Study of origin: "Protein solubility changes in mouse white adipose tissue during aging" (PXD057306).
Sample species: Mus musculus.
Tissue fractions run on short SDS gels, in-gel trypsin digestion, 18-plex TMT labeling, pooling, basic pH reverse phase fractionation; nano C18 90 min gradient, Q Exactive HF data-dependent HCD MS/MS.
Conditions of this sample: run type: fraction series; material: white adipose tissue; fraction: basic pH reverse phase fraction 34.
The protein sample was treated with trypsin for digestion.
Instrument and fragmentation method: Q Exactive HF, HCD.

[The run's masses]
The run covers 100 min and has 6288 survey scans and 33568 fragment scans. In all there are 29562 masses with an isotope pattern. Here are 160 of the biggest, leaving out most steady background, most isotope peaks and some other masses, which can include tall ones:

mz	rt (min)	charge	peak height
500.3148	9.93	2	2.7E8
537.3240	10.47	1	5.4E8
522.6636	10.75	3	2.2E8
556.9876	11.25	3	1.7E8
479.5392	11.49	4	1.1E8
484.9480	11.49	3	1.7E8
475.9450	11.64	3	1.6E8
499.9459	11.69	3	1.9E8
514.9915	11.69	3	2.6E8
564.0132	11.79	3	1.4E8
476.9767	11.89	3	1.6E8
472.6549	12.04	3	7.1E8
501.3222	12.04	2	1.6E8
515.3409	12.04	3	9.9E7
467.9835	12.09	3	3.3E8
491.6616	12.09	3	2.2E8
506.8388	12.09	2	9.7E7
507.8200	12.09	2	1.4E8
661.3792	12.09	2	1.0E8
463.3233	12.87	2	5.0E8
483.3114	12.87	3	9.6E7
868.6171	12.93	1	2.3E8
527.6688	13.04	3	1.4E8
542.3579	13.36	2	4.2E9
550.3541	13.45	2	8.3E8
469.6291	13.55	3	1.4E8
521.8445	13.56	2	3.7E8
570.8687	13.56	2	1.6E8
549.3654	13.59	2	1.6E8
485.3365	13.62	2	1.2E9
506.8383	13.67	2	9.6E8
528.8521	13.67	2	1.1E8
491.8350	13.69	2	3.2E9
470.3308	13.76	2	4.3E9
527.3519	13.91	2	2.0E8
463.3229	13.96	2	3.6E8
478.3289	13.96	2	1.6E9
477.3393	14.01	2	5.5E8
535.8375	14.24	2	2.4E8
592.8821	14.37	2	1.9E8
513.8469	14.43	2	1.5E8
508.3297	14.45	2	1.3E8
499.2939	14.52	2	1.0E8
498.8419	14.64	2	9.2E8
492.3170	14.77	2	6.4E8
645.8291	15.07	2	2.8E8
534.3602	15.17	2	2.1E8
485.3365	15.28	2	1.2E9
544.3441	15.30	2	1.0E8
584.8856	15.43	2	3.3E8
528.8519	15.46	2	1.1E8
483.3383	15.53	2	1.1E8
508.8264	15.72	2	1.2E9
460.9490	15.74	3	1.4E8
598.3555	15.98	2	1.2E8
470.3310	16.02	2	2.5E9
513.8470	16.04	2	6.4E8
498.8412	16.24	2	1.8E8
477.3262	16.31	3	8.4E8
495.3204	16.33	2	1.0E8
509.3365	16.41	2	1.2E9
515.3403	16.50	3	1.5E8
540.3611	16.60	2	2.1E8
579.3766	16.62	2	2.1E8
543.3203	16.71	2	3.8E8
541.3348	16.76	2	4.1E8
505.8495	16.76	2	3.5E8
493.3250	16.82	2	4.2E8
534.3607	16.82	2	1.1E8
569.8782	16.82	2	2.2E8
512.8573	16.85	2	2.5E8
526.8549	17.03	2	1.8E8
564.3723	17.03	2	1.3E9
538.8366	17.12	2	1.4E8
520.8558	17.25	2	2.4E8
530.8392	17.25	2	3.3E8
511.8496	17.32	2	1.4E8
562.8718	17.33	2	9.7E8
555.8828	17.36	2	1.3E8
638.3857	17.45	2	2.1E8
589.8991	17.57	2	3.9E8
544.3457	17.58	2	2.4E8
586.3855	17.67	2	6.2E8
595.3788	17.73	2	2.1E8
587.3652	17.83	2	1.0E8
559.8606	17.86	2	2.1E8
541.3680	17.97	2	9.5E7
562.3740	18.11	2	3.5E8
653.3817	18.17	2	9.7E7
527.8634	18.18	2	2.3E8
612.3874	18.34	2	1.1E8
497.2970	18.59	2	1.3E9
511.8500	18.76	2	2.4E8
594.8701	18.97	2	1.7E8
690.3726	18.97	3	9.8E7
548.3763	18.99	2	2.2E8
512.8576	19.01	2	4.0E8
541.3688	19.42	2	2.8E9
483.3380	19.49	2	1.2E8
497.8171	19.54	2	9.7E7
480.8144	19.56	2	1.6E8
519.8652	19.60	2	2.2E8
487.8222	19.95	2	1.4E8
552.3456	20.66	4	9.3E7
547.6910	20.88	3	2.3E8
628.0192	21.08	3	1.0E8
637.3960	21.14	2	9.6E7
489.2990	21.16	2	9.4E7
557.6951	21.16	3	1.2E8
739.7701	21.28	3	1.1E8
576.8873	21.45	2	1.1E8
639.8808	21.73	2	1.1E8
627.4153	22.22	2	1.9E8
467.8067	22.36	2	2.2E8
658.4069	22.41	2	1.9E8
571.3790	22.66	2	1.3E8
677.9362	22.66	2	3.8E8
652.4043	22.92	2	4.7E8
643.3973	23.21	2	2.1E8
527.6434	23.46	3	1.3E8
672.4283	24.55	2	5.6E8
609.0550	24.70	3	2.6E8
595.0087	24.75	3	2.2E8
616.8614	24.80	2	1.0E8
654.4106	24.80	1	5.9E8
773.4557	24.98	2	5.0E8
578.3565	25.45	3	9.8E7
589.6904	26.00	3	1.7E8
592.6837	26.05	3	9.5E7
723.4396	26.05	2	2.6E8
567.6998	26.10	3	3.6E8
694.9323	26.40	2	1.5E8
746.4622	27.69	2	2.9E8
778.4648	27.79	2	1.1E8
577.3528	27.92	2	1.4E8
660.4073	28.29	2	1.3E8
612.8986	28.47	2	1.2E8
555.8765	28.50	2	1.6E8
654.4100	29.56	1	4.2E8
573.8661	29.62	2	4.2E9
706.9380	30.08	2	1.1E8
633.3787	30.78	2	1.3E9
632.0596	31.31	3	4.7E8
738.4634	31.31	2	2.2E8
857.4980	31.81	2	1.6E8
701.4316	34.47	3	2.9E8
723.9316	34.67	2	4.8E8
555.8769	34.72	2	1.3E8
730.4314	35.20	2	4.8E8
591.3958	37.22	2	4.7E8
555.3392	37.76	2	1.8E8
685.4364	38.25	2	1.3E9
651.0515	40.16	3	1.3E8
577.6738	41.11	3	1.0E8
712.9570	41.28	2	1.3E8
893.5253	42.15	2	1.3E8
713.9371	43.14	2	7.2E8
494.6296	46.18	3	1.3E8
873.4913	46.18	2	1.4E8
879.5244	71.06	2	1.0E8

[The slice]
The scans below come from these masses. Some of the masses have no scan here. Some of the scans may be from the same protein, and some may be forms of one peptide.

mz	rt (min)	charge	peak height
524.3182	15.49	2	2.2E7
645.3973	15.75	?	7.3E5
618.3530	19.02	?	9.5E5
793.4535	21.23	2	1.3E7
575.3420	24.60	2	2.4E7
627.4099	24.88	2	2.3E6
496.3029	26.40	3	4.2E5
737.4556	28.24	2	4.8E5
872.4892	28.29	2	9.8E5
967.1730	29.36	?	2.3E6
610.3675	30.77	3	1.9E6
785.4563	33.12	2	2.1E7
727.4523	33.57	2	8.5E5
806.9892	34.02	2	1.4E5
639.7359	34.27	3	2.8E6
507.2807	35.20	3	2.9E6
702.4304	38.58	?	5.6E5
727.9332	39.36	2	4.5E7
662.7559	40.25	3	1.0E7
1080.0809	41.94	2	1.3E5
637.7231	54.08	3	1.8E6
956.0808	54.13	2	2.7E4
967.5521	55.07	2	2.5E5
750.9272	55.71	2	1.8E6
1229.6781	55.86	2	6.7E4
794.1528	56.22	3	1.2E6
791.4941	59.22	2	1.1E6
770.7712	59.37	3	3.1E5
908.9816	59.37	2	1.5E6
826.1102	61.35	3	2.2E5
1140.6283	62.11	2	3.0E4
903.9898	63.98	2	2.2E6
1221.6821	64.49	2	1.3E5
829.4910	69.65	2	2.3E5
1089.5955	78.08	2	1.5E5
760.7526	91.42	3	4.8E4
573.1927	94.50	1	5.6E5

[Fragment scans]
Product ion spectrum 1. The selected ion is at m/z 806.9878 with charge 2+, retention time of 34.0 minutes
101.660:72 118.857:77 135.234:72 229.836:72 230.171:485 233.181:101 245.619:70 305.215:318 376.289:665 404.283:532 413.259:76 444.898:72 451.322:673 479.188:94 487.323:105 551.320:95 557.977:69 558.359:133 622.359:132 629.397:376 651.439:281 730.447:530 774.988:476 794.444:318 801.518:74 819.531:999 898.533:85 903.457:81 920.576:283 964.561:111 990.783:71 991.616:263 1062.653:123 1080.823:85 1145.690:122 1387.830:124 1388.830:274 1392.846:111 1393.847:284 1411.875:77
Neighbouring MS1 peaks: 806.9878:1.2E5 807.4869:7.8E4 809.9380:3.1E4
Peak assignments:
- 451.322: y_1
- 651.439: y_3
- 819.531: y_5
- 920.576: y_6
- 991.616: y_7
- 1062.653: y_8
- 404.283: b_1
- 551.320: b_2
- 622.359: b_3
- 794.444: b_5
- 801.518: y_5-H2O
- 1145.690: y_9-CH4SO
- 487.323: b_2-CH4SO
- 558.359: b_3-CH4SO
- 629.397: b_4-CH4SO
- 730.447: b_5-CH4SO
- 898.533: b_7-CH4SO
- 376.289: a_1
- 774.988: precursor-CH4SO++
- 305.215: cleaved tag
Rank 1: [+304.2071]-VM[+15.9949]AATPASLK[+304.2071] (0.99)
Source protein: CAP-Gly domain-containing linker protein 1 (Clip1, Q922J3)

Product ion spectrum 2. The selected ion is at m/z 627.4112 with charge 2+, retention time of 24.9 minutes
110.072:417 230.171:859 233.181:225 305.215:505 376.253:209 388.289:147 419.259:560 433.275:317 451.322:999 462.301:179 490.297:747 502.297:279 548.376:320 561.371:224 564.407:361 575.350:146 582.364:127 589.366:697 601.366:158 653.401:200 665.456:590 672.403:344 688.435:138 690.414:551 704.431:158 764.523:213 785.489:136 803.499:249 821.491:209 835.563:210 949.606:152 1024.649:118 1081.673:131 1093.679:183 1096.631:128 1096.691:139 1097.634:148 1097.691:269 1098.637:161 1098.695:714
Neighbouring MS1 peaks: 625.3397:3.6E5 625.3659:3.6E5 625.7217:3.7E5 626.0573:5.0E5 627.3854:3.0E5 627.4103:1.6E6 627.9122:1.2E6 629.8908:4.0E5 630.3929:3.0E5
Peak assignments:
- 451.322: y_1
- 564.407: y_2
- 376.253: b_1
- 433.275: b_2
- 690.414: b_5
- 803.499: b_6
- 672.403: b_5-H2O
- 785.489: b_6-H2O
- 305.215: cleaved tag
Rank 1: [+304.2071]-AGASVLK[+304.2071] (0.65); else [+304.2071]-AGVASLK[+304.2071] (0.15); else [+304.2071]-AGASVIK[+304.2071] (0.05)
Source protein: SH3 domain-binding protein 1 (Sh3bp1, A2A5V2) (or a close relative), if the peptide is right

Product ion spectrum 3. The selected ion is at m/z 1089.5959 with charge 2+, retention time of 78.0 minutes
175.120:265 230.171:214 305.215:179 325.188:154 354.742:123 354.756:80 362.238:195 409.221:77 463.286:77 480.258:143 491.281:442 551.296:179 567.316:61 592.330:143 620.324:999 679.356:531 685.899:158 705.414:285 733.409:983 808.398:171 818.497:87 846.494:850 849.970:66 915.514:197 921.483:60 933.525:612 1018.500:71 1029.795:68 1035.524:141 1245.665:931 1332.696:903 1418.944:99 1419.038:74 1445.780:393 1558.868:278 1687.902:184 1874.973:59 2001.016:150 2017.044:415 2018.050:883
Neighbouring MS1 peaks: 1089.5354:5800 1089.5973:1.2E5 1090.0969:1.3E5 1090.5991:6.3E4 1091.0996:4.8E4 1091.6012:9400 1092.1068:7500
Peak assignments:
- 175.120: y_1
- 409.221: y_3
- 480.258: y_4
- 551.296: y_5
- 679.356: y_6
- 808.398: y_7
- 921.483: y_8
- 1035.524: y_9
- 1245.665: y_11
- 1332.696: y_12
- 1445.780: y_13
- 1558.868: y_14
- 1687.902: y_15
- 362.238: b_1
- 491.281: b_2
- 620.324: b_3
- 733.409: b_4
- 846.494: b_5
- 933.525: b_6
- 1018.500: y_9-NH3
- 915.514: b_6-H2O
- 463.286: a_2
- 592.330: a_3
- 705.414: a_4
- 818.497: a_5
- 325.188: PLN internal
- 567.316: PLNLE internal
- 305.215: cleaved tag
Rank 1: [+304.2071]-GEELLSPLNLEQAAYAR (0.99)
Source protein: Unconventional myosin-Ic (Myo1c, Q9WTI7)

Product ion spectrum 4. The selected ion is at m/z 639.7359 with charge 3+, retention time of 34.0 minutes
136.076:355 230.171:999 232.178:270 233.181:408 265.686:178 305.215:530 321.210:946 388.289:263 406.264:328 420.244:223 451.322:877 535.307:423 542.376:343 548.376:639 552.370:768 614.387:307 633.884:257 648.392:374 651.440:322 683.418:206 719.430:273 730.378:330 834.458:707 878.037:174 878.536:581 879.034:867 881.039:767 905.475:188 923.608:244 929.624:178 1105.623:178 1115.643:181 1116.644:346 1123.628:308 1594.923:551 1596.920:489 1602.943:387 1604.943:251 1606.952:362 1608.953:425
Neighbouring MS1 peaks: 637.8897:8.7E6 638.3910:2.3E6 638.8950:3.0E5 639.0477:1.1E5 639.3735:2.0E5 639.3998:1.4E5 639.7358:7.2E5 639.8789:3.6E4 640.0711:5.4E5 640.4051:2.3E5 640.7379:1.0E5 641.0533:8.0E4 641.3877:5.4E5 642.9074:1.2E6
Peak assignments:
- 451.322: y_1
- 552.370: y_2
- 651.440: y_3
- 542.376: y_4++
- 406.264: b_1
- 535.307: b_2
- 648.392: b_3
- 719.430: b_4
- 834.458: b_5
- 633.884: b_6++
- 683.418: b_7++
- 305.215: cleaved tag
Rank 1: [+304.2071]-TELADK[+304.2071]VTK[+304.2071] (0.99)
Source protein: Myosin-9 (Myh9, Q8VDD5)

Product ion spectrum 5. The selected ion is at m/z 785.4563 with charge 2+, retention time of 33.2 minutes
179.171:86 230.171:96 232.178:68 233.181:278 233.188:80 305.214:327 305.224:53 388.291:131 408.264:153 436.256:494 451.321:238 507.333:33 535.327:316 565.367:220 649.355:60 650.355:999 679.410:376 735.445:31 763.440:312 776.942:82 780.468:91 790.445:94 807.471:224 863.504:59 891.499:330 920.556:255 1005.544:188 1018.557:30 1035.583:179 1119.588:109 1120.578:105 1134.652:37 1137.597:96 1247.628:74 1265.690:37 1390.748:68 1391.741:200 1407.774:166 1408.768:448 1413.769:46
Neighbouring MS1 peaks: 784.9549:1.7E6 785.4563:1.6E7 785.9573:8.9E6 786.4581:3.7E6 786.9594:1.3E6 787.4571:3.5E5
Peak assignments:
- 451.321: y_1
- 565.367: y_2
- 679.410: y_3
- 807.471: y_4
- 920.556: y_5
- 1035.583: y_6
- 1134.652: y_7
- 436.256: b_1
- 535.327: b_2
- 650.355: b_3
- 763.440: b_4
- 891.499: b_5
- 1005.544: b_6
- 1119.588: b_7
- 790.445: y_4-NH3
- 1018.557: y_6-NH3
- 408.264: a_1
- 507.333: a_2
- 735.445: a_4
- 863.504: a_5
- 776.942: precursor-NH3++
- 305.214: cleaved tag
Rank 1: [+304.2071]-MVDLQNNK[+304.2071] (0.99)
Source protein: Asporin (Aspn, Q99MQ4)

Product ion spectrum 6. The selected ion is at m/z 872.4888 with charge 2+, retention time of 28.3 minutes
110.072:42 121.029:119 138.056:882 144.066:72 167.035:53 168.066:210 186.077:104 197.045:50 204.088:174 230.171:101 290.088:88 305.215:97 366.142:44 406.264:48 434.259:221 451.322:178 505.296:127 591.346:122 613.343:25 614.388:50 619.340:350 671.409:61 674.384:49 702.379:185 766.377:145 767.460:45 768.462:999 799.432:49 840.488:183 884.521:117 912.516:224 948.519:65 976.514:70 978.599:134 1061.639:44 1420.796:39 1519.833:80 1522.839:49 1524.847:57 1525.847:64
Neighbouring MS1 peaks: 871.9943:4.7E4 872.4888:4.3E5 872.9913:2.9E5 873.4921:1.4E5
Peak assignments:
- 451.322: y_1
- 614.388: y_2
- 671.409: y_3
- 768.462: y_4
- 978.599: y_6
- 434.259: b_1
- 505.296: b_2
- 619.340: b_3
- 766.377: b_4
- 976.514: b_6
- 1061.639: y_7-CH4SO
- 702.379: b_4-CH4SO
- 799.432: b_5-CH4SO
- 912.516: b_6-CH4SO
- 406.264: a_1
- 591.346: a_3
- 948.519: a_6
- 840.488: precursor-CH4SO++
- 305.215: cleaved tag
Rank 1: [+304.2071]-EANM[+15.9949]PLPGYK[+304.2071] (0.99)
Source protein: Plastin-3 (Pls3, Q99K51)

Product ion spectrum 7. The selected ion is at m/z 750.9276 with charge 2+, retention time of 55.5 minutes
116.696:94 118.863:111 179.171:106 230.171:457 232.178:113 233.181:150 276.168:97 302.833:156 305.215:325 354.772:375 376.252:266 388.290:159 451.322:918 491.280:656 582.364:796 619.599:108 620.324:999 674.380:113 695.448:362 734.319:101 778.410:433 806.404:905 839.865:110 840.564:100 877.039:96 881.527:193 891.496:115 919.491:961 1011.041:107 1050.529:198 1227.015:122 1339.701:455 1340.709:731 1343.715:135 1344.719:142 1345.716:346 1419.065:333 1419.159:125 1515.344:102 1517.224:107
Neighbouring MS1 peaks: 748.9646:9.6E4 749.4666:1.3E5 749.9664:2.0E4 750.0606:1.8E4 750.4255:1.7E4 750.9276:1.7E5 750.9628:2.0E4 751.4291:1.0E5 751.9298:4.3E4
Peak assignments:
- 451.322: y_1
- 582.364: y_2
- 695.448: y_3
- 881.527: y_4
- 376.252: b_1
- 491.280: b_2
- 620.324: b_3
- 806.404: b_4
- 919.491: b_5
- 1050.529: b_6
- 778.410: a_4
- 891.496: a_5
- 305.215: cleaved tag
Rank 1: [+304.2071]-ADEWLMK[+304.2071] (0.99)
Source protein: Myosin-9 (Myh9, Q8VDD5) (or a close relative)

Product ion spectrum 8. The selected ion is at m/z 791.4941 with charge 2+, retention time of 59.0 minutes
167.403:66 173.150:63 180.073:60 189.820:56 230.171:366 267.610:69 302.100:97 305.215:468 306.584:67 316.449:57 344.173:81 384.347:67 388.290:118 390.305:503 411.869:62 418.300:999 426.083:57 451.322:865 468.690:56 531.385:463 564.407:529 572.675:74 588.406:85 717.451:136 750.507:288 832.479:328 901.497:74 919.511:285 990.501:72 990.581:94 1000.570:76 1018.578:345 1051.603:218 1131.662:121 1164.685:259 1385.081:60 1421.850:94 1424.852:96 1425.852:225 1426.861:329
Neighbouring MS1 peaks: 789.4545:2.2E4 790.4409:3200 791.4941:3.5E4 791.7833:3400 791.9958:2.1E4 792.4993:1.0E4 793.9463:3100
Peak assignments:
- 451.322: y_1
- 564.407: y_2
- 750.507: y_4
- 1051.603: y_7
- 1164.685: y_8
- 418.300: b_1
- 531.385: b_2
- 588.406: b_3
- 717.451: b_4
- 832.479: b_5
- 919.511: b_6
- 1018.578: b_7
- 1131.662: b_8
- 901.497: b_6-H2O
- 1000.570: b_7-H2O
- 390.305: a_1
- 990.581: a_7
- 302.100: GED internal
- 305.215: cleaved tag
Rank 1: [+304.2071]-ILGEDSVLK[+304.2071] (0.99)
Source protein: ATP-binding cassette sub-family D member 2 (Abcd2, Q61285)

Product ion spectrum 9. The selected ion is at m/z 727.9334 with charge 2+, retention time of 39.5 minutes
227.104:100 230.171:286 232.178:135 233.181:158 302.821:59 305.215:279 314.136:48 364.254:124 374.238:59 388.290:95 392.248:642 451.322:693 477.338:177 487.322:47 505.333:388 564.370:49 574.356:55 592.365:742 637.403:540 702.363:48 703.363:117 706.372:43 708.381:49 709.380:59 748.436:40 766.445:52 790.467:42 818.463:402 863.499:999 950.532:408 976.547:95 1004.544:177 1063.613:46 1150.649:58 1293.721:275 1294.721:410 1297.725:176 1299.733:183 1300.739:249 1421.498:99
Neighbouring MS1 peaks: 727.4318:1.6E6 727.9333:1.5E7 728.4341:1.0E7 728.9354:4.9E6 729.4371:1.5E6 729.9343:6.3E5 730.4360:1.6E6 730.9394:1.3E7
Peak assignments:
- 451.322: y_1
- 637.403: y_2
- 766.445: y_3
- 863.499: y_4
- 950.532: y_5
- 1063.613: y_6
- 392.248: b_1
- 505.333: b_2
- 592.365: b_3
- 818.463: b_5
- 1004.544: b_6
- 748.436: y_3-H2O
- 487.322: b_2-H2O
- 574.356: b_3-H2O
- 364.254: a_1
- 477.338: a_2
- 564.370: a_3
- 790.467: a_5
- 976.547: a_6
- 227.104: PE internal
- 314.136: SPE internal
- 305.215: cleaved tag
Rank 1: [+304.2071]-SISPEWK[+304.2071] (0.99)
Source protein: Unconventional myosin-Ic (Myo1c, Q9WTI7)

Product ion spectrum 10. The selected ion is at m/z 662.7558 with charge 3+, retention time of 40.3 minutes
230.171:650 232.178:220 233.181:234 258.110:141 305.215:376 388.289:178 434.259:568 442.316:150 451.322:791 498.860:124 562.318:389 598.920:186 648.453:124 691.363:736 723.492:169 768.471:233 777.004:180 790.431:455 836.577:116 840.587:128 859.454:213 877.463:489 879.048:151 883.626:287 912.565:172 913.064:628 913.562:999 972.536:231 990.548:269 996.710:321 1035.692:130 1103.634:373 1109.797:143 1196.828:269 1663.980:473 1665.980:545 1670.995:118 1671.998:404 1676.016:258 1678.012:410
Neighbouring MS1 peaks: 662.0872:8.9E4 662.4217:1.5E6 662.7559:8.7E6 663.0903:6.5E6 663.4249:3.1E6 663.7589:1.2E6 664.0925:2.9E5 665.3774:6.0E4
Peak assignments:
- 451.322: y_1
- 883.626: y_2
- 442.316: y_2++
- 996.710: y_3
- 498.860: y_3++
- 1109.797: y_4
- 1196.828: y_5
- 598.920: y_5++
- 648.453: y_6++
- 777.004: y_8++
- 434.259: b_1
- 562.318: b_2
- 691.363: b_3
- 790.431: b_4
- 877.463: b_5
- 990.548: b_6
- 1103.634: b_7
- 768.471: b_8++
- 859.454: b_5-H2O
- 972.536: b_6-H2O
- 258.110: QE internal
- 305.215: cleaved tag
Rank 1: [+304.2071]-EQEVSILK[+304.2071]K[+304.2071] (0.99)
Source protein: Myosin-9 (Myh9, Q8VDD5)

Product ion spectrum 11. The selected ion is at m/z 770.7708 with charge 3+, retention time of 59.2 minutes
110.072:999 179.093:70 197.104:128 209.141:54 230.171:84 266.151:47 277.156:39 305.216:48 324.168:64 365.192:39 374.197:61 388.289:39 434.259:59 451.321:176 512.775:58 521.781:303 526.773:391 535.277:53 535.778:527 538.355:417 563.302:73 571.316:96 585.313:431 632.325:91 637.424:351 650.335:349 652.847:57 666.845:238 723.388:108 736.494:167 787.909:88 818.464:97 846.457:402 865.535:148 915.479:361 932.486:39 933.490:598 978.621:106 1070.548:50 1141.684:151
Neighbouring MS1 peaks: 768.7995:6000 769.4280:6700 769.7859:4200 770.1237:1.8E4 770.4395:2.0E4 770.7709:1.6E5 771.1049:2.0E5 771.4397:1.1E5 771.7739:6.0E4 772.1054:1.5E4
Peak assignments:
- 451.321: y_1
- 538.355: y_2
- 637.424: y_3
- 736.494: y_4
- 865.535: y_5
- 978.621: y_6
- 1141.684: y_7
- 434.259: b_1
- 563.302: b_2
- 650.335: b_3
- 846.457: b_5
- 933.490: b_6
- 1070.548: b_7
- 535.778: b_7++
- 585.313: b_8++
- 666.845: b_9++
- 723.388: b_10++
- 787.909: b_11++
- 632.325: b_3-H2O
- 915.479: b_6-H2O
- 526.773: b_7-H2O++
- 818.464: a_5
- 277.156: YL internal
- 324.168: VSH internal
- 110.072: imm. H
- 305.216: cleaved tag
Rank 1: [+304.2071]-EESPVSHVYLEVVSK[+304.2071] (0.99)
Source protein: Complement C5 (C5, P06684)

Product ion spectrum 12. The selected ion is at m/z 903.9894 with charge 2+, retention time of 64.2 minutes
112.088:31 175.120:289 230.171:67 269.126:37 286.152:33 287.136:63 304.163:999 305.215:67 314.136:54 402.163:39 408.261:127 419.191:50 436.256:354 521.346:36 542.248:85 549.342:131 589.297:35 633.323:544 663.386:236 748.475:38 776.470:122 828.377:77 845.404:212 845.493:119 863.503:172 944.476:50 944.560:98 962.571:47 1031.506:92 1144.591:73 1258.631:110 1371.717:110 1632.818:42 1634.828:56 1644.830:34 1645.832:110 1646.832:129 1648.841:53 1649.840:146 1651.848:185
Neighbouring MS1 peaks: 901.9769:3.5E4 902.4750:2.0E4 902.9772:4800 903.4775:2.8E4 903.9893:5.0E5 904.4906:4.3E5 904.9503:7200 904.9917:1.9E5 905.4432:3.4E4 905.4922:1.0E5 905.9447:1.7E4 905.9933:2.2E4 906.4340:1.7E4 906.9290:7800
Peak assignments:
- 175.120: y_1
- 304.163: y_2
- 419.191: y_3
- 633.323: y_5
- 845.404: y_7
- 944.476: y_8
- 1031.506: y_9
- 1144.591: y_10
- 1258.631: y_11
- 1371.717: y_12
- 436.256: b_1
- 549.342: b_2
- 663.386: b_3
- 776.470: b_4
- 863.503: b_5
- 962.571: b_6
- 286.152: y_2-H2O
- 287.136: y_2-NH3
- 402.163: y_3-NH3
- 828.377: y_7-NH3
- 845.493: b_5-H2O
- 944.560: b_6-H2O
- 408.261: a_1
- 521.346: a_2
- 748.475: a_4
- 314.136: PDT internal
- 542.248: PDTID internal
- 112.088: imm. R-NH3
- 305.215: cleaved tag
Rank 1: [+304.2071]-MINLSVPDTIDER (0.99)
Source protein: Plastin-3 (Pls3, Q99K51) (or a close relative)

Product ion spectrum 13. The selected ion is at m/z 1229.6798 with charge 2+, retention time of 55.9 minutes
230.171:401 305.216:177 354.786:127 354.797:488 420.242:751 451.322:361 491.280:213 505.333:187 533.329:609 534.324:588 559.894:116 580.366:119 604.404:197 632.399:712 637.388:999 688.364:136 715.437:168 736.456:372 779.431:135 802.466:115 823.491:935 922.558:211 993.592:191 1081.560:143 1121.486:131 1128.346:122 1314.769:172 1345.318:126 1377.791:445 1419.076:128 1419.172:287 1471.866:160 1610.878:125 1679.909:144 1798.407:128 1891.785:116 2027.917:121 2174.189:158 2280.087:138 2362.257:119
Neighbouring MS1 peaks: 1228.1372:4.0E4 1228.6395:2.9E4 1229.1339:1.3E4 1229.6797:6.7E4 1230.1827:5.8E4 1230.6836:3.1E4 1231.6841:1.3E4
Peak assignments:
- 451.322: y_1
- 580.366: y_2
- 637.388: y_3
- 736.456: y_4
- 823.491: y_5
- 922.558: y_6
- 993.592: y_7
- 1377.791: y_11
- 1679.909: y_14
- 420.242: b_1
- 533.329: b_2
- 632.399: b_3
- 779.431: b_4
- 1081.560: b_7
- 715.437: b_4-CH4SO
- 802.466: b_5-CH4SO
- 505.333: a_2
- 604.404: a_3
- 305.216: cleaved tag
Rank 1: [+304.2071]-DIVM[+15.9949]SQSPSSLAVSVGEK[+304.2071] (0.99)
Source protein: a variant or close relative of Anti-colorectal carcinoma light chain (Q7TS98)

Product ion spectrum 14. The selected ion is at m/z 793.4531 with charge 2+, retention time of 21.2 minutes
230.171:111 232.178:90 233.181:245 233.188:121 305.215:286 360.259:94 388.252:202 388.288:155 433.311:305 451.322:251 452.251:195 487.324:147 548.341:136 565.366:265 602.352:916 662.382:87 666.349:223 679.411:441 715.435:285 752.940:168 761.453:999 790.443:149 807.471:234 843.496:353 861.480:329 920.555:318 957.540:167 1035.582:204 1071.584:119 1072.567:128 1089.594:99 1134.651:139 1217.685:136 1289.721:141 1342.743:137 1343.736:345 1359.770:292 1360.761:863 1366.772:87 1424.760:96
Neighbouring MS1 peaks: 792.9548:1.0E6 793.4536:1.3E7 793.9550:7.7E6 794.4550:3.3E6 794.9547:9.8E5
Relative to scan 5, this peptide measures about 15.99 Da heavier. Recurring here: that scan's y_1, y_2, y_3, y_4, y_5, y_6 and y_7. Shifted by that mass: that scan's b_1 to 452.251, b_3 to 666.349.
Peak assignments:
- 451.322: y_1
- 565.366: y_2
- 679.411: y_3
- 807.471: y_4
- 920.555: y_5
- 1035.582: y_6
- 1134.651: y_7
- 452.251: b_1
- 666.349: b_3
- 433.311: y_1-H2O
- 548.341: y_2-NH3
- 662.382: y_3-NH3
- 790.443: y_4-NH3
- 487.324: b_2-CH4SO
- 602.352: b_3-CH4SO
- 715.435: b_4-CH4SO
- 843.496: b_5-CH4SO
- 957.540: b_6-CH4SO
- 1071.584: b_7-CH4SO
- 761.453: precursor-CH4SO++
- 305.215: cleaved tag
Rank 1: [+304.2071]-M[+15.9949]VDLQNNK[+304.2071] (0.99)
Source protein: Asporin (Aspn, Q99MQ4)

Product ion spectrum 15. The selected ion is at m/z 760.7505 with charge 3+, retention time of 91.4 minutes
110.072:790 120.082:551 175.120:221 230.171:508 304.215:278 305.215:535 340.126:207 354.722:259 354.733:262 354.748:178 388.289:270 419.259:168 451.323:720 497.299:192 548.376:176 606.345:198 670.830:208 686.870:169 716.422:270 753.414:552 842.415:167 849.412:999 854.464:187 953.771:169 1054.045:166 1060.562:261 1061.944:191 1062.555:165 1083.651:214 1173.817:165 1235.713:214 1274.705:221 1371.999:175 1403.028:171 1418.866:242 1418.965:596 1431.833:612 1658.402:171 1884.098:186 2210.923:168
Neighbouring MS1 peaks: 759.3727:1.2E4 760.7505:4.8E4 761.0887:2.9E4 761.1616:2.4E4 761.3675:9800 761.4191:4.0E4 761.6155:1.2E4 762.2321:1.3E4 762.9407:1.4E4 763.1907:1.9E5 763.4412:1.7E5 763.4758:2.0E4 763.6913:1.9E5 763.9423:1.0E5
Peak assignments:
- 175.120: y_1
- 304.215: y_2++
- 497.299: y_5++
- 1235.713: y_7
- 1431.833: y_9
- 716.422: y_9++
- 419.259: b_1
- 849.412: b_4
- 305.215: cleaved tag
Rank 1: [+304.2071]-NEWDPVIEWAEK[+304.2071]R (0.98)
Source protein: ATP synthase mitochondrial F1 complex assembly factor 2 (Atpaf2, Q91YY4)

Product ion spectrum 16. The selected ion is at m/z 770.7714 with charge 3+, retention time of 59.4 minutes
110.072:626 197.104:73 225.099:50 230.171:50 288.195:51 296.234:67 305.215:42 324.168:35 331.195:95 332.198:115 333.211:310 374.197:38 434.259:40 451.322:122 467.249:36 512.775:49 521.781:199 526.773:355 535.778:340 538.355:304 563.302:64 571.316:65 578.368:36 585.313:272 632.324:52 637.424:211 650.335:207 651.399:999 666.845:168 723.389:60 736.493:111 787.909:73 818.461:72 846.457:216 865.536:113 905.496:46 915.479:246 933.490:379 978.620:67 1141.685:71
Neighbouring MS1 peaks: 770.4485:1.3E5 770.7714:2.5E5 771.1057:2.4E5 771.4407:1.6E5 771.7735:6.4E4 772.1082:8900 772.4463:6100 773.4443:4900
The same precursor as scan 11 and at about the same time. Recurring here: that scan's b_11++, y_1, y_2, y_3, y_4, y_5, y_6 and y_7.
Peak assignments:
- 451.322: y_1
- 538.355: y_2
- 637.424: y_3
- 736.493: y_4
- 865.536: y_5
- 978.620: y_6
- 1141.685: y_7
- 434.259: b_1
- 563.302: b_2
- 650.335: b_3
- 846.457: b_5
- 933.490: b_6
- 535.778: b_7++
- 585.313: b_8++
- 666.845: b_9++
- 723.389: b_10++
- 787.909: b_11++
- 632.324: b_3-H2O
- 915.479: b_6-H2O
- 526.773: b_7-H2O++
- 818.461: a_5
- 905.496: a_6
- 197.104: SH-CO internal
- 225.099: SH internal
- 324.168: VSH internal
- 110.072: imm. H
- 305.215: cleaved tag
Rank 1: [+304.2071]-EESPVSHVYLEVVSK[+304.2071] (0.99)
Source protein: Complement C5 (C5, P06684)

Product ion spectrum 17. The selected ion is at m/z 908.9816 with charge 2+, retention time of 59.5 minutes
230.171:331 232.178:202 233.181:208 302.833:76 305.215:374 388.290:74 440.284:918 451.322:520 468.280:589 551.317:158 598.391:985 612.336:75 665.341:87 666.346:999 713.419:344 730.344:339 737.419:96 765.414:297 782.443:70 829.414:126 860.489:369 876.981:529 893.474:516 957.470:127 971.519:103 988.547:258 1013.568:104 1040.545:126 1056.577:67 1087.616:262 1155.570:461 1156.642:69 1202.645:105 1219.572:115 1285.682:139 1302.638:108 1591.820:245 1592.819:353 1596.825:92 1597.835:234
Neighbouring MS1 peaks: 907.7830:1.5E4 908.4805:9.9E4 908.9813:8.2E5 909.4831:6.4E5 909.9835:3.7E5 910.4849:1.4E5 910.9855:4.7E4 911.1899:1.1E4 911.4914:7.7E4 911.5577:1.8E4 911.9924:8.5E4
Peak assignments:
- 451.322: y_1
- 598.391: y_2
- 713.419: y_3
- 860.489: y_4
- 988.547: y_5
- 1087.616: y_6
- 1202.645: y_7
- 468.280: b_1
- 730.344: b_3
- 829.414: b_4
- 957.470: b_5
- 1219.572: b_7
- 971.519: y_5-NH3
- 1285.682: y_8-CH4SO
- 551.317: b_2-CH4SO
- 666.346: b_3-CH4SO
- 765.414: b_4-CH4SO
- 893.474: b_5-CH4SO
- 1040.545: b_6-CH4SO
- 1155.570: b_7-CH4SO
- 1302.638: b_8-CH4SO
- 440.284: a_1
- 876.981: precursor-CH4SO++
- 305.215: cleaved tag
Rank 1: [+304.2071]-YM[+15.9949]DVQFDFK[+304.2071] (0.99)
Source protein: Unconventional myosin-Ic (Myo1c, Q9WTI7)

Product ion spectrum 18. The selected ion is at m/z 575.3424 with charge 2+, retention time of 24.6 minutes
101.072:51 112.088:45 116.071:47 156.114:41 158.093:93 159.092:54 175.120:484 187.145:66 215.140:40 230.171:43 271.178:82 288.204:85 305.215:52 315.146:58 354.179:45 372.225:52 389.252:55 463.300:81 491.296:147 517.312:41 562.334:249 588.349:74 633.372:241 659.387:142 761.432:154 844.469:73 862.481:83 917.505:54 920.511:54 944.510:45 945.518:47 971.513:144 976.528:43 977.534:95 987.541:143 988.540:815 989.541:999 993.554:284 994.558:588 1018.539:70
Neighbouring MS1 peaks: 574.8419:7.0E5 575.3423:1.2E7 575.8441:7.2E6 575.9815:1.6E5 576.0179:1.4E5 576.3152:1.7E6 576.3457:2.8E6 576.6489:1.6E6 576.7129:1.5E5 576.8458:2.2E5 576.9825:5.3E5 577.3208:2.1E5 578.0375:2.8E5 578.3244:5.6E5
Peak assignments:
- 175.120: y_1
- 288.204: y_2
- 389.252: y_3
- 517.312: y_4
- 588.349: y_5
- 659.387: y_6
- 491.296: b_1
- 562.334: b_2
- 633.372: b_3
- 761.432: b_4
- 862.481: b_5
- 158.093: y_1-NH3
- 271.178: y_2-NH3
- 372.225: y_3-NH3
- 844.469: b_5-H2O
- 463.300: a_1
- 101.072: imm. Q
- 112.088: imm. R-NH3
- 159.092: imm. W
- 305.215: cleaved tag
Rank 1: [+304.2071]-WAAQTIR (0.99)
Source protein: Unconventional myosin-Ic (Myo1c, Q9WTI7)

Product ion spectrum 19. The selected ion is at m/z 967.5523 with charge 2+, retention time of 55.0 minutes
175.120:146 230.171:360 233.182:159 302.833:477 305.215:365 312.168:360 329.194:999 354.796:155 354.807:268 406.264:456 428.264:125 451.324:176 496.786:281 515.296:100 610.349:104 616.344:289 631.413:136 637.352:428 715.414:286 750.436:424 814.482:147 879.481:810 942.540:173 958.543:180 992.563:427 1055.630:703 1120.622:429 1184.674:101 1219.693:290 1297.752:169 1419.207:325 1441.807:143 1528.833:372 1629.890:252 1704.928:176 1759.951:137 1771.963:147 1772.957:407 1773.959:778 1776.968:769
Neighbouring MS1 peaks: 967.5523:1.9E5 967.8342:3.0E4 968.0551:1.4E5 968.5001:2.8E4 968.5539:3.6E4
Peak assignments:
- 175.120: y_1
- 329.194: y_3
- 428.264: y_4
- 515.296: y_5
- 616.344: y_6
- 715.414: y_7
- 814.482: y_8
- 942.540: y_9
- 1055.630: y_10
- 1184.674: y_11
- 1297.752: y_12
- 1441.807: y_14
- 1528.833: y_15
- 406.264: b_1
- 637.352: b_4
- 750.436: b_5
- 879.481: b_6
- 992.563: b_7
- 1120.622: b_8
- 1219.693: b_9
- 312.168: y_3-NH3
- 958.543: precursor-H2O++
- 305.215: cleaved tag
Rank 1: [+304.2071]-TSSGLELQVVTSVPGR (0.99)
Source protein: Glutathione reductase, mitochondrial (Gsr, P47791)

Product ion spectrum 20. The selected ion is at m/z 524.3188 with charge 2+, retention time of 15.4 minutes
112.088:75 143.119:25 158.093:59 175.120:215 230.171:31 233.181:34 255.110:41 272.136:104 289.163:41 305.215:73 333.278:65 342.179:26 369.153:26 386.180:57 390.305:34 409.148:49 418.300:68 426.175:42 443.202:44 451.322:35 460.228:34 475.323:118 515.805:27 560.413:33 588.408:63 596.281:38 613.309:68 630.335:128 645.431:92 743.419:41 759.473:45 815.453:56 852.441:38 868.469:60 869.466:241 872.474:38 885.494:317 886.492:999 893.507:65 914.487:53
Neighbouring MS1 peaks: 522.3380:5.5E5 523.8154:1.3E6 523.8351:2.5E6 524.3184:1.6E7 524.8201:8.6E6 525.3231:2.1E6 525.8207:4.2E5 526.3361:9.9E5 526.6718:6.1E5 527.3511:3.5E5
Peak assignments:
- 175.120: y_1
- 289.163: y_2
- 460.228: y_4
- 630.335: y_6
- 418.300: b_1
- 475.323: b_2
- 588.408: b_3
- 645.431: b_4
- 759.473: b_5
- 158.093: y_1-NH3
- 272.136: y_2-NH3
- 386.180: y_3-NH3
- 443.202: y_4-NH3
- 613.309: y_6-NH3
- 390.305: a_1
- 560.413: a_3
- 515.805: precursor-NH3++
- 342.179: GLGN internal
- 112.088: imm. R-NH3
- 305.215: cleaved tag
Rank 1: [+304.2071]-LGLGNNR (0.99)
Source protein: Asporin (Aspn, Q99MQ4)

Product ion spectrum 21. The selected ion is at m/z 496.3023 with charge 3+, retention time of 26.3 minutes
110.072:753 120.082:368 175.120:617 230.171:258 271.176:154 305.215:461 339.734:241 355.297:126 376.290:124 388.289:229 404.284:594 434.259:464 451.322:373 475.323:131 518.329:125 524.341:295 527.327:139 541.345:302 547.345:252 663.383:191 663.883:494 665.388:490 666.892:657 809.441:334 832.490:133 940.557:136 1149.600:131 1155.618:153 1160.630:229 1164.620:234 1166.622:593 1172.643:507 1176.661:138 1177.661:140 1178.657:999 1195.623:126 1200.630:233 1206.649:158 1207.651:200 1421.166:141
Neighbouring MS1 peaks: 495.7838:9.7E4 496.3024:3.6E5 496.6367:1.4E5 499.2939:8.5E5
Peak assignments:
- 175.120: y_1
- 339.734: y_3++
- 940.557: y_5
- 527.327: y_6++
- 434.259: b_1
- 547.345: b_2
- 809.441: b_4
- 120.082: imm. F
- 305.215: cleaved tag
Rank 1: [+304.2071]-EIFDK[+304.2071]AR (0.95)
Source protein: Transitional endoplasmic reticulum ATPase (Vcp, Q01853)

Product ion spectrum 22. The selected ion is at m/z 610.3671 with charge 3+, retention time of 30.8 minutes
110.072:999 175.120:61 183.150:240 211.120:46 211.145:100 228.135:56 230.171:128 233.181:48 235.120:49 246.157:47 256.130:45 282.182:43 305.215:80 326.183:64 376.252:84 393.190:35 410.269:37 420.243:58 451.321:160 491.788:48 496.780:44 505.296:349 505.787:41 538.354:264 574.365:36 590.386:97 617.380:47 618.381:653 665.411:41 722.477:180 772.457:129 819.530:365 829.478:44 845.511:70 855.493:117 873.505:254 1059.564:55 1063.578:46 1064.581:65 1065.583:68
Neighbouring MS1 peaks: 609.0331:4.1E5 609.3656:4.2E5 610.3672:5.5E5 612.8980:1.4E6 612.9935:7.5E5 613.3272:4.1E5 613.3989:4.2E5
Peak assignments:
- 451.321: y_1
- 538.354: y_2
- 722.477: y_4
- 819.530: y_5
- 410.269: y_5++
- 376.252: b_1
- 505.296: b_2
- 618.381: b_3
- 772.457: b_5
- 873.505: b_6
- 505.787: b_7++
- 855.493: b_6-H2O
- 496.780: b_7-H2O++
- 590.386: a_3
- 845.511: a_6
- 183.150: LP-CO internal
- 211.145: LP internal
- 235.120: HP internal
- 256.130: PGT internal
- 282.182: PLA internal
- 393.190: PGTH internal
- 110.072: imm. H
- 305.215: cleaved tag
Rank 1: [+304.2071]-AELPGTHPLASK[+304.2071] (0.99)
Source protein: Uridine 5'-monophosphate synthase (Umps, P13439)

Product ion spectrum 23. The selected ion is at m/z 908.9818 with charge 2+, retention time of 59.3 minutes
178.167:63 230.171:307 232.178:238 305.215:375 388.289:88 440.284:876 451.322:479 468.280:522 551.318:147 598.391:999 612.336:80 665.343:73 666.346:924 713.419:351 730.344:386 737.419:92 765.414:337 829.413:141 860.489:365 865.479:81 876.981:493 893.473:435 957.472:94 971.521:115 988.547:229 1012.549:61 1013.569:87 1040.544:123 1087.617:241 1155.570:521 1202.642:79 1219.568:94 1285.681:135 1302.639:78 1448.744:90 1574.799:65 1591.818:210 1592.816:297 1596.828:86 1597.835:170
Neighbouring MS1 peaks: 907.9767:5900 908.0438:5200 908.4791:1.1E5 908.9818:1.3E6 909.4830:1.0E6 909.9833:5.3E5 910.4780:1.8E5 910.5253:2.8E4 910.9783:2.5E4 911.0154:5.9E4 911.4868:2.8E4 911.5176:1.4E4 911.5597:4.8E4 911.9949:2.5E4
The same precursor as scan 17 and at about the same time. The peaks in common include that scan's b_7, y_1, y_2, y_3, y_4, y_5, y_6 and y_7.
Peak assignments:
- 451.322: y_1
- 598.391: y_2
- 713.419: y_3
- 860.489: y_4
- 988.547: y_5
- 1087.617: y_6
- 1202.642: y_7
- 468.280: b_1
- 730.344: b_3
- 829.413: b_4
- 957.472: b_5
- 1219.568: b_7
- 971.521: y_5-NH3
- 1285.681: y_8-CH4SO
- 551.318: b_2-CH4SO
- 666.346: b_3-CH4SO
- 765.414: b_4-CH4SO
- 893.473: b_5-CH4SO
- 1040.544: b_6-CH4SO
- 1155.570: b_7-CH4SO
- 1302.639: b_8-CH4SO
- 440.284: a_1
- 876.981: precursor-CH4SO++
- 305.215: cleaved tag
Rank 1: [+304.2071]-YM[+15.9949]DVQFDFK[+304.2071] (0.99)
Source protein: Unconventional myosin-Ic (Myo1c, Q9WTI7)

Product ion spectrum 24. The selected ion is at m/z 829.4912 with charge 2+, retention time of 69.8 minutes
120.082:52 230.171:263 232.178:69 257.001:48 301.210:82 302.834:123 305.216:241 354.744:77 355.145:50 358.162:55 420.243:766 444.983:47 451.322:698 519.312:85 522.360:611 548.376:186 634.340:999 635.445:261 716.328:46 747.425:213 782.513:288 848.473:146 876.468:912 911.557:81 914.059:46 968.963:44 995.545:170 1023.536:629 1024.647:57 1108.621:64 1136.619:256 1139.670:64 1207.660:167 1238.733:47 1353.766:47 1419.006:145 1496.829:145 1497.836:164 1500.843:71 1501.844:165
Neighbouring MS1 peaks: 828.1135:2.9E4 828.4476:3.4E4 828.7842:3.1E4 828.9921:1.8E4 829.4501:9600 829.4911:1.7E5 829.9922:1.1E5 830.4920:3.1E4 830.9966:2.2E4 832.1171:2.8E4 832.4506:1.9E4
Peak assignments:
- 451.322: y_1
- 522.360: y_2
- 635.445: y_3
- 782.513: y_4
- 911.557: y_5
- 1024.647: y_6
- 1139.670: y_7
- 1238.733: y_8
- 420.243: b_1
- 519.312: b_2
- 634.340: b_3
- 747.425: b_4
- 876.468: b_5
- 1023.536: b_6
- 1136.619: b_7
- 1207.660: b_8
- 848.473: a_5
- 995.545: a_6
- 1108.621: a_7
- 358.162: DLE internal
- 120.082: imm. F
- 305.216: cleaved tag
Rank 1: [+304.2071]-DVDLEFLAK[+304.2071] (0.99)
Source protein: Transitional endoplasmic reticulum ATPase (Vcp, Q01853)

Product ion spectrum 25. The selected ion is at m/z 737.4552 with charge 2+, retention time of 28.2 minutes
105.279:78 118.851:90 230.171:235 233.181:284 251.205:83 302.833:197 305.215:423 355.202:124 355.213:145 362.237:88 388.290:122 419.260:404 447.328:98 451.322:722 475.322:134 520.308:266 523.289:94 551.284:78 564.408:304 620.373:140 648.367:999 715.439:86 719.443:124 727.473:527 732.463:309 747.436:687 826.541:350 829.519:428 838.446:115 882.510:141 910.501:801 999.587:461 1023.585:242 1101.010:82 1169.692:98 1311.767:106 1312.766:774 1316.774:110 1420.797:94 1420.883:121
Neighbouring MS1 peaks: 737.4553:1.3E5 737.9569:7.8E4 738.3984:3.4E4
Peak assignments:
- 451.322: y_1
- 564.408: y_2
- 727.473: y_3
- 826.541: y_4
- 419.260: b_1
- 520.308: b_2
- 648.367: b_3
- 747.436: b_4
- 910.501: b_5
- 1023.585: b_6
- 620.373: a_3
- 719.443: a_4
- 882.510: a_5
- 305.215: cleaved tag
Rank 1: [+304.2071]-NTQVYLK[+304.2071] (0.99)
Source protein: PAX3- and PAX7-binding protein 1 (Paxbp1, P58501)

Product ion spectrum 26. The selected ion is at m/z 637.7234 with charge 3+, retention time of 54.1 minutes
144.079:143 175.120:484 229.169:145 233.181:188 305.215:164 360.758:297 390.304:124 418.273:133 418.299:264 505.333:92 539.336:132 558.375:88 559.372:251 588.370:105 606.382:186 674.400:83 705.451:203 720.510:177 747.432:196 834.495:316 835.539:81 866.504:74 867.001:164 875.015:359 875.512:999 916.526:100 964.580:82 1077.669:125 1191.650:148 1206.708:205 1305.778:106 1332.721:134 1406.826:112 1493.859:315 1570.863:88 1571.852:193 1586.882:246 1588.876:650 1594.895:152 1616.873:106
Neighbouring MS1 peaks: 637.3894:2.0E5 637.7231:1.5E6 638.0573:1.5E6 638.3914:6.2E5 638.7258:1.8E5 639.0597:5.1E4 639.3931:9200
Peak assignments:
- 175.120: y_1
- 720.510: y_3
- 360.758: y_3++
- 835.539: y_4
- 418.273: y_4++
- 964.580: y_5
- 1077.669: y_6
- 539.336: y_6++
- 1206.708: y_7
- 1305.778: y_8
- 1406.826: y_9
- 1493.859: y_10
- 747.432: y_10++
- 418.299: b_1
- 505.333: b_2
- 606.382: b_3
- 705.451: b_4
- 834.495: b_5
- 1191.650: b_8
- 588.370: b_3-H2O
- 390.304: a_1
- 305.215: cleaved tag
Rank 1: [+304.2071]-ISTVELEDLK[+304.2071]R (0.99)
Source protein: Asporin (Aspn, Q99MQ4)

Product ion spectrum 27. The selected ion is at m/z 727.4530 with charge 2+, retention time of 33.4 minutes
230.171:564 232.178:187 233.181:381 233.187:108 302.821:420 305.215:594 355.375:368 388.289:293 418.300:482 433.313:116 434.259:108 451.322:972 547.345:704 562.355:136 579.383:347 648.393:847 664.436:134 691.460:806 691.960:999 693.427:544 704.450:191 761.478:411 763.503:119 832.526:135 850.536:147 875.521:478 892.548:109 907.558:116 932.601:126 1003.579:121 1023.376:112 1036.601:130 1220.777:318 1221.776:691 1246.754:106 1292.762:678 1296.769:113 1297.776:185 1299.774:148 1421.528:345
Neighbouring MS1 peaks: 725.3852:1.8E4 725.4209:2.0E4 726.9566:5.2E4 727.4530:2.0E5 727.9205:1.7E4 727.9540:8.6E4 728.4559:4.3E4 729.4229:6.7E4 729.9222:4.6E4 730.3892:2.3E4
Peak assignments:
- 451.322: y_1
- 579.383: y_2
- 693.427: y_3
- 907.558: y_5
- 1036.601: y_6
- 418.300: b_1
- 547.345: b_2
- 648.393: b_3
- 761.478: b_4
- 875.521: b_5
- 1003.579: b_6
- 433.313: y_1-H2O
- 562.355: y_2-NH3
- 305.215: cleaved tag
Rank 1: [+304.2071]-LETLNQK[+304.2071] (0.99)
Source protein: Fibronectin type III domain-containing protein 1 (Fndc1, A0A6I8MWX0)

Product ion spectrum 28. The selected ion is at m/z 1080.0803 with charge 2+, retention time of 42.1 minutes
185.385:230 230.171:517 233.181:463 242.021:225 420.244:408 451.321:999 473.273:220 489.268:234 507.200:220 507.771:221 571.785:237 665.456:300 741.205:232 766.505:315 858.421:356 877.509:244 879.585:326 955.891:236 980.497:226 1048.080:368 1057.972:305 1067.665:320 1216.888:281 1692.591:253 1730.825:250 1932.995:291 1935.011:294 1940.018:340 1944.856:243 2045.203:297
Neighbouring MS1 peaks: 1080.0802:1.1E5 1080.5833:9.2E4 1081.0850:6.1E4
Peak assignments:
- 451.321: y_1
- 665.456: y_3
- 766.505: y_4
- 879.585: y_5
- 1067.665: y_7
- 420.244: b_1
- 858.421: b_5
- 489.268: b_2-H2O
- 1048.080: precursor-CH4SO++
Rank 1: [+304.2071]-DSTYSM[+15.9949]SSTLTLTK[+304.2071] (0.99)
Source protein: Anti-colorectal carcinoma light chain (Q7TS98)

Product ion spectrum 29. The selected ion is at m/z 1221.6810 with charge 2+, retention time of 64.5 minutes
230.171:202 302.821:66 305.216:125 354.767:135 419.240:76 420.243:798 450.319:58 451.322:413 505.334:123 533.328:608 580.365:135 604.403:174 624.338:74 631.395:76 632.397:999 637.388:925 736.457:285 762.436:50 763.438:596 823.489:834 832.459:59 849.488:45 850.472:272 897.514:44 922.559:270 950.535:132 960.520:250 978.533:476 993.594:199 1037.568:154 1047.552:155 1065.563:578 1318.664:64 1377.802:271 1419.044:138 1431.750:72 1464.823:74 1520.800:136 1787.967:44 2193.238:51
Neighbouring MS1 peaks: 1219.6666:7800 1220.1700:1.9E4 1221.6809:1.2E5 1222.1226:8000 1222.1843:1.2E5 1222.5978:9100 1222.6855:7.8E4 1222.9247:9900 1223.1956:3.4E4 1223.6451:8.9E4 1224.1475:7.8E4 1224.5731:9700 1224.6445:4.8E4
Relative to scan 13, the neutral mass is about 16.00 Da lighter. The peaks in common include that scan's y_1, y_2, y_3, y_4, y_5, y_6, y_7 and y_11. Moved by the same mass: scan 13's b_4 to 763.438, b_7 to 1065.563.
Peak assignments:
- 451.322: y_1
- 580.365: y_2
- 637.388: y_3
- 736.457: y_4
- 823.489: y_5
- 922.559: y_6
- 993.594: y_7
- 1377.802: y_11
- 1464.823: y_12
- 420.243: b_1
- 533.328: b_2
- 632.397: b_3
- 763.438: b_4
- 850.472: b_5
- 978.533: b_6
- 1065.563: b_7
- 1520.800: b_12
- 832.459: b_5-H2O
- 960.520: b_6-H2O
- 1047.552: b_7-H2O
- 1318.664: b_10-H2O
- 1431.750: b_11-H2O
- 1787.967: b_15-H2O
- 505.334: a_2
- 604.403: a_3
- 950.535: a_6
- 1037.568: a_7
- 305.216: cleaved tag
Rank 1: [+304.2071]-DIVMSQSPSSLAVSVGEK[+304.2071] (0.99)
Source protein: a variant or close relative of Anti-colorectal carcinoma light chain (Q7TS98)

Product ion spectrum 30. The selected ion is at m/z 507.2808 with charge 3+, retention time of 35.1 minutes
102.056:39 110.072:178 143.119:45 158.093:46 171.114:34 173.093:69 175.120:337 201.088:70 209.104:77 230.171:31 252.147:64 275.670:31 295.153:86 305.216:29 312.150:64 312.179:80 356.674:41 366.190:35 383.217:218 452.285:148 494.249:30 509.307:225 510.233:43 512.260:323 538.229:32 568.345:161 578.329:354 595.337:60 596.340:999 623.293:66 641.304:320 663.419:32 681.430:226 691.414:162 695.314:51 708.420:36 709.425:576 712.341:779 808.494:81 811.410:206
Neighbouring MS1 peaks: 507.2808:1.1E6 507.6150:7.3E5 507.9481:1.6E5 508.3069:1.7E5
Peak assignments:
- 175.120: y_1
- 312.179: y_2
- 383.217: y_3
- 512.260: y_4
- 641.304: y_5
- 712.341: y_6
- 356.674: y_6++
- 811.410: y_7
- 452.285: b_1
- 509.307: b_2
- 596.340: b_3
- 709.425: b_4
- 808.494: b_5
- 158.093: y_1-NH3
- 295.153: y_2-NH3
- 366.190: y_3-NH3
- 494.249: y_4-H2O
- 623.293: y_5-H2O
- 312.150: y_5-H2O++
- 695.314: y_6-NH3
- 578.329: b_3-H2O
- 691.414: b_4-H2O
- 568.345: a_3
- 681.430: a_4
- 143.119: VA-CO internal
- 171.114: VA internal
- 173.093: AE-CO internal
- 201.088: AE internal
- 209.104: AH internal
- 102.056: imm. E
- 110.072: imm. H
- 305.216: cleaved tag
Rank 1: [+304.2071]-FGSLVAEEAHR (0.99)
Source protein: ATP-binding cassette sub-family D member 2 (Abcd2, Q61285)

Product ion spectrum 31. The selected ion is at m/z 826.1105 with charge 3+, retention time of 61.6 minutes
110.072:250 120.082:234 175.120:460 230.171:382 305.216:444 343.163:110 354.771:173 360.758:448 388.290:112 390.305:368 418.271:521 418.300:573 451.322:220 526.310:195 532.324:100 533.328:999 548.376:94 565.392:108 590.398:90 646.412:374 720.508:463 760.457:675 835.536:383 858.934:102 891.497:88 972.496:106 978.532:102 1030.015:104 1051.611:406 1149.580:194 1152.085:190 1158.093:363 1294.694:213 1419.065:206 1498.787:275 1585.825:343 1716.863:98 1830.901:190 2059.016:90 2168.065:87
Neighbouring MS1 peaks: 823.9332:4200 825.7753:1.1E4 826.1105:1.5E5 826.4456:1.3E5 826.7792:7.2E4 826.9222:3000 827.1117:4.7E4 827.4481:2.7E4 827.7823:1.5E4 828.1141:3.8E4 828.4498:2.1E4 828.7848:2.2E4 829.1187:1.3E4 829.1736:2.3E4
Peak assignments:
- 175.120: y_1
- 720.508: y_3
- 360.758: y_3++
- 835.536: y_4
- 418.271: y_4++
- 1051.611: y_6
- 526.310: y_6++
- 1294.694: y_8
- 1498.787: y_10
- 1585.825: y_11
- 1716.863: y_12
- 858.934: y_12++
- 1830.901: y_13
- 972.496: y_14++
- 2059.016: y_15
- 1030.015: y_15++
- 418.300: b_1
- 533.328: b_2
- 646.412: b_3
- 760.457: b_4
- 891.497: b_5
- 978.532: b_6
- 590.398: y_2-NH3
- 390.305: a_1
- 343.163: DIN internal
- 120.082: imm. F
- 305.216: cleaved tag
Rank 1: [+304.2071]-IDINMSGFNETDDLK[+304.2071]R (0.99)
Source protein: Plastin-3 (Pls3, Q99K51)

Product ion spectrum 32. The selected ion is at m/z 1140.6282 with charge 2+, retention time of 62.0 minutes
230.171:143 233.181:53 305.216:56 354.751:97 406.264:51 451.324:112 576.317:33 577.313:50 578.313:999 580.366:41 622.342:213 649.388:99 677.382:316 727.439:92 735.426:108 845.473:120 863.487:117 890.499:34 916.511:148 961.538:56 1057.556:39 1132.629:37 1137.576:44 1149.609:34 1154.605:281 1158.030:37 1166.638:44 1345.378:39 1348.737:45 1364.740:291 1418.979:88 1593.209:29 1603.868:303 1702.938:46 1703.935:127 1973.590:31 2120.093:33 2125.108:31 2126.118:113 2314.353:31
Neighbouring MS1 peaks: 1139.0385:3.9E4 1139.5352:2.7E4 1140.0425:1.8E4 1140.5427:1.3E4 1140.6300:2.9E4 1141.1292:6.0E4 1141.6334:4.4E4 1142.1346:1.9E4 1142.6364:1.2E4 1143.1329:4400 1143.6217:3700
Peak assignments:
- 1057.556: y_10
- 1154.605: y_11
- 1364.740: y_13
- 1603.868: y_16
- 1702.938: y_17
- 406.264: b_1
- 578.313: b_3
- 677.382: b_4
- 845.473: b_6
- 916.511: b_7
- 1137.576: y_11-NH3
- 649.388: a_4
- 576.317: PGPPNI internal
- 305.216: cleaved tag
Rank 1: [+304.2071]-TGDVPAAPLPGPPNITMATR (0.90)
Source protein: Serine/threonine-protein phosphatase 4 regulatory subunit 1 (Ppp4r1, Q8K2V1)

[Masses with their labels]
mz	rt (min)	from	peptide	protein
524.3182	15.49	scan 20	[+304.2071]-LGLGNNR	Aspn
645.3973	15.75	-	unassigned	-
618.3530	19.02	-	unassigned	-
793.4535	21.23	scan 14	[+304.2071]-M[+15.9949]VDLQNNK[+304.2071]	Aspn
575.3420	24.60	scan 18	[+304.2071]-WAAQTIR	Myo1c
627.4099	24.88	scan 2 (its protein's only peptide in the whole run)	[+304.2071]-AGASVLK[+304.2071] (uncertain)	Sh3bp1 (or a close relative), if the peptide is right (rests on one peptide)
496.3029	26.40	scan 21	[+304.2071]-EIFDK[+304.2071]AR	Vcp
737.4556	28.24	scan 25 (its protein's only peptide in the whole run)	[+304.2071]-NTQVYLK[+304.2071]	Paxbp1 (rests on one peptide)
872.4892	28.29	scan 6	[+304.2071]-EANM[+15.9949]PLPGYK[+304.2071]	Pls3
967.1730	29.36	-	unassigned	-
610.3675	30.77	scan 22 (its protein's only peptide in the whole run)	[+304.2071]-AELPGTHPLASK[+304.2071]	Umps (rests on one peptide)
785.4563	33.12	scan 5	[+304.2071]-MVDLQNNK[+304.2071]	Aspn
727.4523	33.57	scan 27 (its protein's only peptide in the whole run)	[+304.2071]-LETLNQK[+304.2071]	Fndc1 (rests on one peptide)
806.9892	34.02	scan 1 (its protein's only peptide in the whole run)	[+304.2071]-VM[+15.9949]AATPASLK[+304.2071]	Clip1 (rests on one peptide)
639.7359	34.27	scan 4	[+304.2071]-TELADK[+304.2071]VTK[+304.2071]	Myh9
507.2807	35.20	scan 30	[+304.2071]-FGSLVAEEAHR	Abcd2
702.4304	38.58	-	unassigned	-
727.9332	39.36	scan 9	[+304.2071]-SISPEWK[+304.2071]	Myo1c
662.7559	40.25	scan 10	[+304.2071]-EQEVSILK[+304.2071]K[+304.2071]	Myh9
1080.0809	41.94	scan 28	[+304.2071]-DSTYSM[+15.9949]SSTLTLTK[+304.2071]	Anti-colorectal carcinoma light chain (Q7TS98)
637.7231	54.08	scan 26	[+304.2071]-ISTVELEDLK[+304.2071]R	Aspn
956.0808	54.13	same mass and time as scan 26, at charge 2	[+304.2071]-ISTVELEDLK[+304.2071]R	Aspn
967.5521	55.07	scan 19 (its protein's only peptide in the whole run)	[+304.2071]-TSSGLELQVVTSVPGR	Gsr (rests on one peptide)
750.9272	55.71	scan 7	[+304.2071]-ADEWLMK[+304.2071]	Myh9 (or a close relative)
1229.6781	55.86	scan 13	[+304.2071]-DIVM[+15.9949]SQSPSSLAVSVGEK[+304.2071]	a variant or close relative of Anti-colorectal carcinoma light chain (Q7TS98)
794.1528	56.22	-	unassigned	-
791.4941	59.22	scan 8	[+304.2071]-ILGEDSVLK[+304.2071]	Abcd2
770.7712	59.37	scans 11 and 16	[+304.2071]-EESPVSHVYLEVVSK[+304.2071]	C5
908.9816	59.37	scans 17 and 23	[+304.2071]-YM[+15.9949]DVQFDFK[+304.2071]	Myo1c
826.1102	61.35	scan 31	[+304.2071]-IDINMSGFNETDDLK[+304.2071]R	Pls3
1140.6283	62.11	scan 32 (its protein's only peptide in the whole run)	[+304.2071]-TGDVPAAPLPGPPNITMATR	Ppp4r1 (rests on one peptide)
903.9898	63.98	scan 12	[+304.2071]-MINLSVPDTIDER	Pls3 (or a close relative)
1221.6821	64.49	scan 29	[+304.2071]-DIVMSQSPSSLAVSVGEK[+304.2071]	a variant or close relative of Anti-colorectal carcinoma light chain (Q7TS98)
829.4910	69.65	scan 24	[+304.2071]-DVDLEFLAK[+304.2071]	Vcp
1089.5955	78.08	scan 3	[+304.2071]-GEELLSPLNLEQAAYAR	Myo1c
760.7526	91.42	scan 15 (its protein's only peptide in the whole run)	[+304.2071]-NEWDPVIEWAEK[+304.2071]R	Atpaf2 (rests on one peptide)
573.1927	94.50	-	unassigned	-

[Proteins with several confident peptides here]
- Scans 3, 9, 17, 18 and 23: 4 peptides of Unconventional myosin-Ic (Myo1c, Q9WTI7). These scans cover residues 201-209, 362-378, 782-788 and 862-868 of its 1063 residues.
- Scans 4, 7 and 10: 3 peptides of Myosin-9 (Myh9, Q8VDD5). These scans cover residues 581-587, 1166-1174 and 1269-1277 of its 1960 residues. 1 of the peptides could also come from a close relative.
- Scans 5, 14, 20 and 26: 3 peptides of Asporin (Aspn, Q99MQ4). These scans cover residues 99-106, 246-256 and 263-269 of its 373 residues.
- Scans 6, 12 and 31: 3 peptides of Plastin-3 (Pls3, Q99K51). These scans cover residues 43-52, 169-181 and 321-336 of its 630 residues. 1 of the peptides could also come from a close relative.
- Scans 8 and 30: 2 peptides of ATP-binding cassette sub-family D member 2 (Abcd2, Q61285). These scans cover residues 278-288 and 724-732 of its 741 residues.
- Scans 13, 28 and 29: 2 peptides of Anti-colorectal carcinoma light chain (Q7TS98) or of its close relatives.
- Scans 21 and 24: 2 peptides of Transitional endoplasmic reticulum ATPase (Vcp, Q01853). These scans cover residues 561-567 and 669-677 of its 806 residues.